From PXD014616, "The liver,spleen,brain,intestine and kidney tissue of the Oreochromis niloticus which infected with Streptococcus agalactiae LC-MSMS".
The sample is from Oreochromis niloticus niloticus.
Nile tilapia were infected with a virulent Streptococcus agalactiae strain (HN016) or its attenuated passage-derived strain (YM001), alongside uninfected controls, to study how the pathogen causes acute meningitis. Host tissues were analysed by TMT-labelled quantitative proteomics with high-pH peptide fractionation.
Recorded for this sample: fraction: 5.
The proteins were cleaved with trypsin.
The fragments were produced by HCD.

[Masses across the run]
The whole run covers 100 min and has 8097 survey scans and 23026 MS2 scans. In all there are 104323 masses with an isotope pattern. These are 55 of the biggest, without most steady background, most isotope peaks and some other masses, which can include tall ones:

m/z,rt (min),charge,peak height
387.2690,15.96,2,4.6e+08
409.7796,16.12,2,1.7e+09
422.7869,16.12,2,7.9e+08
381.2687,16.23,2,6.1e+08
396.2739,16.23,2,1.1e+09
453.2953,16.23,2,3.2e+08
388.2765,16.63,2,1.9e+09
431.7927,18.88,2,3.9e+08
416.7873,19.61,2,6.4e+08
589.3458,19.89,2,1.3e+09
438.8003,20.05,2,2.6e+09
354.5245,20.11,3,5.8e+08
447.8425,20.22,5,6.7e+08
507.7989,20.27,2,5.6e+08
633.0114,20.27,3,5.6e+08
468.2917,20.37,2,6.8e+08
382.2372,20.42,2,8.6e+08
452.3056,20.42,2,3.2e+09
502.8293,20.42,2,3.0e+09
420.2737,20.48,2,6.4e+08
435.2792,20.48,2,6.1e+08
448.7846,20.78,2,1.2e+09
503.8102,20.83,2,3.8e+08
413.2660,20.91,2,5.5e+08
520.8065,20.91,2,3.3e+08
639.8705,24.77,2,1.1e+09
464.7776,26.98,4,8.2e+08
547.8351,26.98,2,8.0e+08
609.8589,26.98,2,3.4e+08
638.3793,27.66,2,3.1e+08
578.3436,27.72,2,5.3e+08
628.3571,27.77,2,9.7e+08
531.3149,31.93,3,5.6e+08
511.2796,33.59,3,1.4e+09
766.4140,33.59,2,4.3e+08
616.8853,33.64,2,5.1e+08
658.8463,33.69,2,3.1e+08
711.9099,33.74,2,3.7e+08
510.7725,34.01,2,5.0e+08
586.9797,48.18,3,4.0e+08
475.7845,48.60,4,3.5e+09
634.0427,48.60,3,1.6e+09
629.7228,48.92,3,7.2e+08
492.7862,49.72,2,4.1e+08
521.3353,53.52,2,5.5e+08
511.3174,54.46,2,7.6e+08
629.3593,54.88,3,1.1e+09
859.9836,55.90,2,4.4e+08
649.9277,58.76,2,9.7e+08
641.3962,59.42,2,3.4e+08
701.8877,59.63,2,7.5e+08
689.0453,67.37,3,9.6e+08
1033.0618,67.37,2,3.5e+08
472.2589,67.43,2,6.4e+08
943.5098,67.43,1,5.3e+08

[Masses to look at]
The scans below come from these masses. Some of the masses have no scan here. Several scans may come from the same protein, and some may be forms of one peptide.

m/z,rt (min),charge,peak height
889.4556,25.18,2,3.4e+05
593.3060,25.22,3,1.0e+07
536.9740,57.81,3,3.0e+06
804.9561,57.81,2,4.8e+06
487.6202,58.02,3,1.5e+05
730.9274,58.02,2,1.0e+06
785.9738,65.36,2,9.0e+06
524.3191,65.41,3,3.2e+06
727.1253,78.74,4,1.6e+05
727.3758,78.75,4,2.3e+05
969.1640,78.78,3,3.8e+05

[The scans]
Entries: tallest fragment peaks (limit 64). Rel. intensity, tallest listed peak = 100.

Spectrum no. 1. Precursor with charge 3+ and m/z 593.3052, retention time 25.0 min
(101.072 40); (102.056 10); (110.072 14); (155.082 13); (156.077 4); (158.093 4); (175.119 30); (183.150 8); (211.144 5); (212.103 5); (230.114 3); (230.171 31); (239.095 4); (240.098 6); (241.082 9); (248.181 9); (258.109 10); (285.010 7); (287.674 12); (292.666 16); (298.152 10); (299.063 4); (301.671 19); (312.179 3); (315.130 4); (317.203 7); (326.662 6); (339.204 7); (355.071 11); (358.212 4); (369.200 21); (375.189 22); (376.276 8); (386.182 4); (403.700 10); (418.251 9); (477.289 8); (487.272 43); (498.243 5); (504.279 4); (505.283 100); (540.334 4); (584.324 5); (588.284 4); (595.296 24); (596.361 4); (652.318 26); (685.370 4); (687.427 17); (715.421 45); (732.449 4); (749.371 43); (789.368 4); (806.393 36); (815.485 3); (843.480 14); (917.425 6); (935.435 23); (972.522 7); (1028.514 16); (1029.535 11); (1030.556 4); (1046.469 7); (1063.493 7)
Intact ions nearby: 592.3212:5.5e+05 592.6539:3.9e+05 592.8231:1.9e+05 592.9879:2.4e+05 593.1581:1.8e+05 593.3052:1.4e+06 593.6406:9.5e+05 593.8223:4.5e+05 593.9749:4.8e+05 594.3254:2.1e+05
Labelled peaks:
  175.119 y1
  312.179 y2
  369.200 y3
  498.243 y4
  595.296 y5
  298.152 y5 2+
  652.318 y6
  326.662 y6 2+
  749.371 y7
  375.189 y7 2+
  806.393 y8
  403.700 y8 2+
  935.435 y9
  1063.493 y10
  317.203 b1
  418.251 b2
  505.283 b3
  715.421 b5
  843.480 b6
  972.522 b7
  1029.535 b8
  158.093 y1-NH3
  789.368 y8-NH3
  917.425 y9-H2O
  1046.469 y10-NH3
  487.272 b3-H2O
  584.324 b4-H2O
  477.289 a3
  687.427 a5
  815.485 a6
  155.082 GP internal
  183.150 PL-CO internal
  211.144 PL internal
  212.103 GPG internal
  230.114 QE-CO internal
  240.098 QE-H2O internal
  258.109 QE internal
  315.130 QEG internal
  339.204 PLQ internal
  101.072 immonium Q
  102.056 immonium E
  110.072 immonium H
  230.171 intact tag
First choice: (tmt)-STSPLQEGPGPEGHR - 99%
Source protein: Coronin (CORO7, I3JCE2)

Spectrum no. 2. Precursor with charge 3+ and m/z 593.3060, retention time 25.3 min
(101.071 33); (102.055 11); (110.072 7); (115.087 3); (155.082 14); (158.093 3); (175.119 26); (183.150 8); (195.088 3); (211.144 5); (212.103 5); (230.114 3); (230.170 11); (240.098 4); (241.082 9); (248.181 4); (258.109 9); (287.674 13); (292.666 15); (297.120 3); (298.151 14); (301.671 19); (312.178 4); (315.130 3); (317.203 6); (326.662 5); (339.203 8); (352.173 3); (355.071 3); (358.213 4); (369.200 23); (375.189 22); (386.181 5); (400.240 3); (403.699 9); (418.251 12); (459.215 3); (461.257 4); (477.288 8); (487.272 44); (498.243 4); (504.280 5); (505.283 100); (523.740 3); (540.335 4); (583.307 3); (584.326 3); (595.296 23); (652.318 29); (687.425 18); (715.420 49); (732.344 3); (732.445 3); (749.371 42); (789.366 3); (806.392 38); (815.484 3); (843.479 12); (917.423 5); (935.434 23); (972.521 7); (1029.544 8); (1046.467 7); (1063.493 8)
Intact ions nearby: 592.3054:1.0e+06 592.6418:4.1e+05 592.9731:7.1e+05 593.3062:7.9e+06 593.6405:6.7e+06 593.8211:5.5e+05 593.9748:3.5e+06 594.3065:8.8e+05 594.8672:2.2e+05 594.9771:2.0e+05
The same precursor as scan 1 and at about the same time. The peaks in common include that scan's y6, y6 2+, y7, y7 2+, y8, y8 2+, y9 and y10.
Labelled peaks:
  175.119 y1
  312.178 y2
  369.200 y3
  498.243 y4
  595.296 y5
  298.151 y5 2+
  652.318 y6
  326.662 y6 2+
  749.371 y7
  375.189 y7 2+
  806.392 y8
  403.699 y8 2+
  935.434 y9
  1063.493 y10
  317.203 b1
  418.251 b2
  505.283 b3
  715.420 b5
  843.479 b6
  972.521 b7
  1029.544 b8
  158.093 y1-NH3
  352.173 y3-NH3
  732.344 y7-NH3
  789.366 y8-NH3
  917.423 y9-H2O
  459.215 y9-H2O 2+
  1046.467 y10-NH3
  523.740 y10-NH3 2+
  400.240 b2-H2O
  487.272 b3-H2O
  584.326 b4-H2O
  477.288 a3
  687.425 a5
  815.484 a6
  155.082 GP internal
  183.150 PL-CO internal
  195.088 GH internal
  211.144 PL internal
  212.103 GPG internal
  230.114 QE-CO internal
  240.098 QE-H2O internal
  258.109 QE internal
  297.120 QEG-H2O internal
  315.130 QEG internal
  339.203 PLQ internal
  101.071 immonium Q
  102.055 immonium E
  110.072 immonium H
  230.170 intact tag
First choice: (tmt)-STSPLQEGPGPEGHR - 99%
Source protein: Coronin (CORO7, I3JCE2)

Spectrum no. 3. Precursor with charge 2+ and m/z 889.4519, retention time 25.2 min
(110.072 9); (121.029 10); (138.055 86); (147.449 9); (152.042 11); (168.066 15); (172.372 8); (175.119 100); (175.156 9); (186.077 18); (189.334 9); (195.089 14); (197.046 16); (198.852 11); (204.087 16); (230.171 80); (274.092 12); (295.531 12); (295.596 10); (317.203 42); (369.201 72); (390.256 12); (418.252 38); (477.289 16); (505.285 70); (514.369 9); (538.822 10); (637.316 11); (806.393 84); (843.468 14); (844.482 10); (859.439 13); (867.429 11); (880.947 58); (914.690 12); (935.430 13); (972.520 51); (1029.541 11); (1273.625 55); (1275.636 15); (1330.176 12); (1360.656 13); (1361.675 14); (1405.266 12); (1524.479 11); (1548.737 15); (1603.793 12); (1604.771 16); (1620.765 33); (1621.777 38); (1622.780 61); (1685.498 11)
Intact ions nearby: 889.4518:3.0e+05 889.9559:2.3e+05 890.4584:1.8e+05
Same neutral mass as scan 1, in a different charge state and at about the same time. Shared peaks include scan 1's b3, b6, b7, b8, y1, y3, y8 and y9.
Labelled peaks:
  175.119 y1
  369.201 y3
  806.393 y8
  935.430 y9
  1273.625 y12
  637.316 y12 2+
  1360.656 y13
  317.203 b1
  418.252 b2
  505.285 b3
  843.468 b6
  972.520 b7
  1029.541 b8
  1603.793 b14
  390.256 a2
  477.289 a3
  880.947 parent-NH3 2+
  195.089 GH internal
  110.072 immonium H
  230.171 intact tag
First choice: (tmt)-STSPLQEGPGPEGHR - 90%
Source protein: Coronin (CORO7, I3JCE2)

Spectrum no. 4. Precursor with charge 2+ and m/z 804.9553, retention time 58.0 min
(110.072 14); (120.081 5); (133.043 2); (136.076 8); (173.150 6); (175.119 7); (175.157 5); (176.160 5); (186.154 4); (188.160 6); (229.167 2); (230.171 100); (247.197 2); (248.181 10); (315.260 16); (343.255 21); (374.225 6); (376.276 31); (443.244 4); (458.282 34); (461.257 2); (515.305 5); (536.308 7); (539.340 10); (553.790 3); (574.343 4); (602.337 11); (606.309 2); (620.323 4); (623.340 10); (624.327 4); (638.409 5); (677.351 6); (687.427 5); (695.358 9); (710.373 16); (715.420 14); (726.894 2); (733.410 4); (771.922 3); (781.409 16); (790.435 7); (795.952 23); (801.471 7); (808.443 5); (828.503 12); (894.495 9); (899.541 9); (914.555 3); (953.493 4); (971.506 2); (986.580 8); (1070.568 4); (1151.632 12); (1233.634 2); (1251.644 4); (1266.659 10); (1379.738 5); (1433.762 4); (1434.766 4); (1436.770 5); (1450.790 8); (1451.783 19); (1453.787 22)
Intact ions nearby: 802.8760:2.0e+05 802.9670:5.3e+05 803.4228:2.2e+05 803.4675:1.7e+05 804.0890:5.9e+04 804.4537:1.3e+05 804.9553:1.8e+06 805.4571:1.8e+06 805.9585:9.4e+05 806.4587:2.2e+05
Labelled peaks:
  376.276 y1
  536.308 y2
  623.340 y3
  710.373 y4
  781.409 y5
  894.495 y6
  1151.632 y9
  1266.659 y10
  343.255 b1
  458.282 b2
  515.305 b3
  602.337 b4
  715.420 b5
  828.503 b6
  899.541 b7
  986.580 b8
  1233.634 b10
  606.309 y3-NH3
  315.260 a1
  574.343 a4
  687.427 a5
  795.952 parent-H2O 2+
  133.043 immonium C(cam)
  230.171 intact tag
First choice: (tmt)-LDGSLLASSC(cam)K(tmt) - 99%
Source protein: Coronin (CORO7, I3JCE2)

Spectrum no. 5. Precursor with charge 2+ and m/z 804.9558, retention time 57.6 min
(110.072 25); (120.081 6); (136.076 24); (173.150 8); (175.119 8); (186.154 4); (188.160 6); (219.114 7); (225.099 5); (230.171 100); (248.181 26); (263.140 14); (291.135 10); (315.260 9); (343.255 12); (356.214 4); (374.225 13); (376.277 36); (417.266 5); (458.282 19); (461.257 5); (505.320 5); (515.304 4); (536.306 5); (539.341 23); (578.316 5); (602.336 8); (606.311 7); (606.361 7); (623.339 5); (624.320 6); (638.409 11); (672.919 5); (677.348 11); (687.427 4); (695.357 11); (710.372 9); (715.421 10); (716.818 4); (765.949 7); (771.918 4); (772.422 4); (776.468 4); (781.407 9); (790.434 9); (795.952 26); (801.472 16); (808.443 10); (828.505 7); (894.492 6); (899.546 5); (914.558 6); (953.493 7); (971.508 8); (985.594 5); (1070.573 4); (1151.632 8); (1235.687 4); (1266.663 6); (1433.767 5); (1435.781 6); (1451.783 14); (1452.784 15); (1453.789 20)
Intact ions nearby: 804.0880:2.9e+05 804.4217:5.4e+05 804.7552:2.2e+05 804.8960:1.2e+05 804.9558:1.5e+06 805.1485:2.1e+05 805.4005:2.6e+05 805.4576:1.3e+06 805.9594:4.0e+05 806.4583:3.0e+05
Same precursor as scan 4 and at about the same time. The peaks in common include scan 4's y1, y2, y3, y4, y5, y6, y9 and y10.
Labelled peaks:
  376.277 y1
  536.306 y2
  623.339 y3
  710.372 y4
  781.407 y5
  894.492 y6
  1151.632 y9
  1266.663 y10
  343.255 b1
  458.282 b2
  515.304 b3
  602.336 b4
  715.421 b5
  828.505 b6
  899.546 b7
  606.311 y3-NH3
  315.260 a1
  687.427 a5
  795.952 parent-H2O 2+
  230.171 intact tag
First choice: (tmt)-LDGSLLASSC(cam)K(tmt) - 99%
Source protein: Coronin (CORO7, I3JCE2)

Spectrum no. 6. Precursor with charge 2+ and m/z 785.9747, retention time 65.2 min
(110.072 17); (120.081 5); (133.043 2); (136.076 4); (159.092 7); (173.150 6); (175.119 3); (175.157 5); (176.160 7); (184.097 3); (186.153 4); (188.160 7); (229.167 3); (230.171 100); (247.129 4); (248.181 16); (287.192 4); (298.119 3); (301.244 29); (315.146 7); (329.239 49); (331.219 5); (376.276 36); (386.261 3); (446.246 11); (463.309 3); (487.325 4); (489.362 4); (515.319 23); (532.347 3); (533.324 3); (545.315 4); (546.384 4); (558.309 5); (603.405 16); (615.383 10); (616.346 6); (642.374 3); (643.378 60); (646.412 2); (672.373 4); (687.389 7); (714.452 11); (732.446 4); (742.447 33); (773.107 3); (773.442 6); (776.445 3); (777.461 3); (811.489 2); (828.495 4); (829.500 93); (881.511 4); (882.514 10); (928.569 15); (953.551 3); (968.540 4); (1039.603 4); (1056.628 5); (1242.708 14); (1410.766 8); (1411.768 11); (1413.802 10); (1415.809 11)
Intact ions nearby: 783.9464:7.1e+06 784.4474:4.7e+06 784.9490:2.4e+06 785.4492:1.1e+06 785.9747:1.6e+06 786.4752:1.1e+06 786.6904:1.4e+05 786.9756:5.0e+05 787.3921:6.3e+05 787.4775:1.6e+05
Labelled peaks:
  376.276 y1
  489.362 y2
  546.384 y3
  603.405 y4
  732.446 y5
  829.500 y6
  928.569 y7
  1056.628 y8
  1242.708 y9
  329.239 b1
  515.319 b2
  643.378 b3
  742.447 b4
  968.540 b6
  811.489 y6-H2O
  1039.603 y8-NH3
  301.244 a1
  487.325 a2
  615.383 a3
  714.452 a4
  777.461 parent-NH3 2+
  315.146 WQ internal
  159.092 immonium W
  230.171 intact tag
First choice: (tmt)-VWQVPEGGLK(tmt) - 99%
Source protein: Coronin (CORO7, I3JCE2)

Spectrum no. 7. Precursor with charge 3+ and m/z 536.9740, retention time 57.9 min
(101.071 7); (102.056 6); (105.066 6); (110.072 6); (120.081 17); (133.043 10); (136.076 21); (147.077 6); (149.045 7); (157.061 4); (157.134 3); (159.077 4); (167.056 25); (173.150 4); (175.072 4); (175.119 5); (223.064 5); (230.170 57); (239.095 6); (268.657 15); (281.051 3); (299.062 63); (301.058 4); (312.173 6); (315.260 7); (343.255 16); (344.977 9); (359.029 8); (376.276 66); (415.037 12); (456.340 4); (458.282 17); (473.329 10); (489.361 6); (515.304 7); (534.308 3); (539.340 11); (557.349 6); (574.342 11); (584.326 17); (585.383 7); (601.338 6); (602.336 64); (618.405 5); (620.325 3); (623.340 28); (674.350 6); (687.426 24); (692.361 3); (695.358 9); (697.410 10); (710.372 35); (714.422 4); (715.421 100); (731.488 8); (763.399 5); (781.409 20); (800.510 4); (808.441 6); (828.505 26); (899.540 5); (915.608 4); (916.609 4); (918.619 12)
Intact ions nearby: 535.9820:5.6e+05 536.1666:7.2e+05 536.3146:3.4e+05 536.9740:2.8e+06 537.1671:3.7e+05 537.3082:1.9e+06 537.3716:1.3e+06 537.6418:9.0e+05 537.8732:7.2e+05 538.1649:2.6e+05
The same neutral mass as scan 5, in a different charge state and at about the same time. The peaks in common include scan 5's b4, b5, b6, b7, y1, y3, y4 and y5.
Labelled peaks:
  376.276 y1
  268.657 y2 2+
  623.340 y3
  312.173 y3 2+
  710.372 y4
  781.409 y5
  343.255 b1
  458.282 b2
  515.304 b3
  602.336 b4
  715.421 b5
  828.505 b6
  899.540 b7
  692.361 y4-H2O
  763.399 y5-H2O
  584.326 b4-H2O
  697.410 b5-H2O
  315.260 a1
  574.342 a4
  687.426 a5
  800.510 a6
  147.077 SS-CO internal
  157.061 SS-H2O internal
  159.077 AS internal
  175.072 SS internal
  133.043 immonium C(cam)
  230.170 intact tag
First choice: (tmt)-LDGSLLASSC(cam)K(tmt) - 99%
Source protein: Coronin (CORO7, I3JCE2)

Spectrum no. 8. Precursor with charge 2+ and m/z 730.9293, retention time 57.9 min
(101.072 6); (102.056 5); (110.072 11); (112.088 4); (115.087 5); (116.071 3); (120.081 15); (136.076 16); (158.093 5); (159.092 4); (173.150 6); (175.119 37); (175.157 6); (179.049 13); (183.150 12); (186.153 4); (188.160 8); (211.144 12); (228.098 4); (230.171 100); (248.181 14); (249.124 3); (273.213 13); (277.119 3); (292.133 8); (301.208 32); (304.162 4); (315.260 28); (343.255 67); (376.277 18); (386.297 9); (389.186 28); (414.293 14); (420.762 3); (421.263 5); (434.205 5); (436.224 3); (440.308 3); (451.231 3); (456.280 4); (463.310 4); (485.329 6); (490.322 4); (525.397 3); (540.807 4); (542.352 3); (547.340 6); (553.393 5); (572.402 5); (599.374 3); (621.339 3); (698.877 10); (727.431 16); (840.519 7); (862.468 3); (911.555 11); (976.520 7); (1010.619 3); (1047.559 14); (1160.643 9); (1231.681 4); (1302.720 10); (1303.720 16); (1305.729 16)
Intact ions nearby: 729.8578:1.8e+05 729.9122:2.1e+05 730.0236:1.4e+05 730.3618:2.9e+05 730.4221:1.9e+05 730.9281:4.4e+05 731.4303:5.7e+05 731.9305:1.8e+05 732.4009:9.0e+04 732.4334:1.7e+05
Labelled peaks:
  175.119 y1
  304.162 y2
  451.231 y3
  621.339 y5
  976.520 y9
  1047.559 y10
  1160.643 y11
  301.208 b1
  414.293 b2
  485.329 b3
  542.352 b4
  599.374 b5
  727.431 b6
  840.519 b7
  911.555 b8
  1010.619 b9
  158.093 y1-NH3
  434.205 y3-NH3
  273.213 a1
  386.297 a2
  101.072 immonium Q
  102.056 immonium E
  112.088 immonium R-NH3
  120.081 immonium F
  230.171 intact tag
First choice: (tmt)-AIAGGQIAVFER - 99%
Source protein: Coronin (CORO7, I3JCE2)

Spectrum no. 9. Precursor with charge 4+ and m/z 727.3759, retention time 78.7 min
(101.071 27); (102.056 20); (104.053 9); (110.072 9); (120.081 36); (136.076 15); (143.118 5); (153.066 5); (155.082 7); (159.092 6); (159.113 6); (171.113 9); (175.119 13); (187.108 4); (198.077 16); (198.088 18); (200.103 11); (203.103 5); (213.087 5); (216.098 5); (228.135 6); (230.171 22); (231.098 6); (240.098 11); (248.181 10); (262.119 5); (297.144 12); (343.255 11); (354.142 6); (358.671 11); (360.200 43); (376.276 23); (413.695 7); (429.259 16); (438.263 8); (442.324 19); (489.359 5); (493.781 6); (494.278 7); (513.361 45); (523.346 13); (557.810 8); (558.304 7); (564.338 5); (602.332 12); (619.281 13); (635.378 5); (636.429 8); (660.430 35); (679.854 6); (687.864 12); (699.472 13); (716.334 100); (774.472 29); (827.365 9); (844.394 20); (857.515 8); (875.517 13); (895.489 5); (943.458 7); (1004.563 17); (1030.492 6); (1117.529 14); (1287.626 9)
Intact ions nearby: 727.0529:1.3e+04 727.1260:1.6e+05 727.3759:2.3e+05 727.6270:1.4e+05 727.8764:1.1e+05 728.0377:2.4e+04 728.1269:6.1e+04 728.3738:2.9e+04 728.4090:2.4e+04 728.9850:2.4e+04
Labelled peaks:
  175.119 y1
  360.200 y3
  619.281 y6
  716.334 y7
  358.671 y7 2+
  844.394 y8
  943.458 y9
  1030.492 y10
  1117.529 y11
  1287.626 y13
  343.255 b1
  442.324 b2
  513.361 b3
  660.430 b4
  774.472 b5
  875.517 b6
  1004.563 b7
  827.365 y8-NH3
  413.695 y8-H2O 2+
  857.515 b6-H2O
  143.118 VA-CO internal
  155.082 PG internal
  159.113 SV-CO internal
  171.113 VA internal
  187.108 SV internal
  198.088 NT-H2O internal
  200.103 QA internal
  203.103 TE-CO internal
  213.087 TE-H2O internal
  216.098 NT internal
  228.135 VQ internal
  231.098 TE internal
  262.119 FN internal
  101.071 immonium Q
  102.056 immonium E
  104.053 immonium M
  120.081 immonium F
  230.171 intact tag
First choice: (tmt)-LVAFNTEQAGGGMLGLSSVQPGSDGQR picked at isotope +1 - 99%
Source protein: Coronin (CORO7, I3JCE2)

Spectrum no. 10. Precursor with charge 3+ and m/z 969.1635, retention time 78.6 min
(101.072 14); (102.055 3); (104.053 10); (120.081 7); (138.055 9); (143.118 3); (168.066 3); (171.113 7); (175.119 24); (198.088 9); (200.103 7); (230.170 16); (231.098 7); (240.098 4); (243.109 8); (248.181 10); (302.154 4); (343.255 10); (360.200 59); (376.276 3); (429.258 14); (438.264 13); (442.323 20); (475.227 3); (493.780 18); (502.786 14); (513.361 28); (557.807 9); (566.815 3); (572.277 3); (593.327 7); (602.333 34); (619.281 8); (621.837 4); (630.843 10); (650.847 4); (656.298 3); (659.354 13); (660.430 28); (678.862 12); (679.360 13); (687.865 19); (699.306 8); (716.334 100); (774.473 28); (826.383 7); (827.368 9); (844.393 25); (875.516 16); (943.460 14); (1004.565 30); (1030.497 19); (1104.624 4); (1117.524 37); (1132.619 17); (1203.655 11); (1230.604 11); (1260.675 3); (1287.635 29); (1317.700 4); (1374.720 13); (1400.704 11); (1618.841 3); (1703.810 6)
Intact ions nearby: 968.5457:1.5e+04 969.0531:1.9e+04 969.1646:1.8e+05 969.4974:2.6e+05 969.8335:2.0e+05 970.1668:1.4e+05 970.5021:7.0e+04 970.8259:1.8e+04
Labelled peaks:
  175.119 y1
  360.200 y3
  475.227 y4
  619.281 y6
  716.334 y7
  844.393 y8
  943.460 y9
  1030.497 y10
  1117.524 y11
  1230.604 y12
  1287.635 y13
  1400.704 y14
  343.255 b1
  442.323 b2
  513.361 b3
  660.430 b4
  774.473 b5
  875.516 b6
  1004.565 b7
  1132.619 b8
  1203.655 b9
  1260.675 b10
  1317.700 b11
  1374.720 b12
  1618.841 b14
  699.306 y7-NH3
  826.383 y8-H2O
  827.368 y8-NH3
  1104.624 a8
  143.118 VA-CO internal
  171.113 VA internal
  200.103 QA internal
  231.098 TE internal
  243.109 AGGG internal
  302.154 GML internal
  101.072 immonium Q
  102.055 immonium E
  104.053 immonium M
  120.081 immonium F
  230.170 intact tag
First choice: (tmt)-LVAFNTEQAGGGMLGLSSVQPGSDGQR - 99%
Source protein: Coronin (CORO7, I3JCE2)

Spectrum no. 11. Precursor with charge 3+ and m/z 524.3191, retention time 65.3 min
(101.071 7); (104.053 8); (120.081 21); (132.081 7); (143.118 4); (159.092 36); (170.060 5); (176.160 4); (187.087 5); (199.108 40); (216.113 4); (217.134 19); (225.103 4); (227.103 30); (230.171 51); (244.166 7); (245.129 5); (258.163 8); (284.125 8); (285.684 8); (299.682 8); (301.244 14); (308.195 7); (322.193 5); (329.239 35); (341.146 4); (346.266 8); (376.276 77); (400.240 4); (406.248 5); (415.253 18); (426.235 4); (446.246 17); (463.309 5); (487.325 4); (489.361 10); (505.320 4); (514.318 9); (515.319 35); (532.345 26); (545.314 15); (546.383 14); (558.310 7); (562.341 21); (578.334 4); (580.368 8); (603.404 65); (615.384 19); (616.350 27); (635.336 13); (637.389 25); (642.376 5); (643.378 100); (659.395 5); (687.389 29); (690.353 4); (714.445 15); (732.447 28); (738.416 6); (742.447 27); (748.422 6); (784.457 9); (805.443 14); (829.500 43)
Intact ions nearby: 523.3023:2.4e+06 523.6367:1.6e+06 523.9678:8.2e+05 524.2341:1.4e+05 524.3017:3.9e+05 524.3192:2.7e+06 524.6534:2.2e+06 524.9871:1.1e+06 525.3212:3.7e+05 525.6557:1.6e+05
Same neutral mass as scan 6, at another charge and at about the same time. Recurring here: that scan's b3, b4, y1, y2, y3, y4, y5 and y6.
Labelled peaks:
  376.276 y1
  489.361 y2
  546.383 y3
  603.404 y4
  732.447 y5
  829.500 y6
  415.253 y6 2+
  329.239 b1
  515.319 b2
  643.378 b3
  742.447 b4
  406.248 y6-H2O 2+
  301.244 a1
  487.325 a2
  615.384 a3
  199.108 PE-CO internal
  227.103 PE internal
  284.125 PEG internal
  341.146 PEGG internal
  101.071 immonium Q
  159.092 immonium W
  230.171 intact tag
First choice: (tmt)-VWQVPEGGLK(tmt) - 99%
Source protein: Coronin (CORO7, I3JCE2)

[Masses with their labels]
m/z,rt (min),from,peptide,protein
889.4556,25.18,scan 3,(tmt)-STSPLQEGPGPEGHR,CORO7
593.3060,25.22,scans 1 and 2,(tmt)-STSPLQEGPGPEGHR,CORO7
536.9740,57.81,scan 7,(tmt)-LDGSLLASSC(cam)K(tmt),CORO7
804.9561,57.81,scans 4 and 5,(tmt)-LDGSLLASSC(cam)K(tmt),CORO7
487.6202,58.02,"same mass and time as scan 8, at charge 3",(tmt)-AIAGGQIAVFER,CORO7
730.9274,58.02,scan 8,(tmt)-AIAGGQIAVFER,CORO7
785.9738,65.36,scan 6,(tmt)-VWQVPEGGLK(tmt),CORO7
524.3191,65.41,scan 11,(tmt)-VWQVPEGGLK(tmt),CORO7
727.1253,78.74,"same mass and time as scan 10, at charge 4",(tmt)-LVAFNTEQAGGGMLGLSSVQPGSDGQR,CORO7
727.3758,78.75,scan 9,(tmt)-LVAFNTEQAGGGMLGLSSVQPGSDGQR picked at isotope +1,CORO7
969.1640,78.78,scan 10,(tmt)-LVAFNTEQAGGGMLGLSSVQPGSDGQR,CORO7

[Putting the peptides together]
- Scans 1, 2, 3, 4, 5, 6, 7, 8, 9, 10 and 11: 5 peptides of Coronin (CORO7, I3JCE2). These scans cover residues 44-70, 181-191, 520-531, 575-584 and 673-687 of its 930 residues.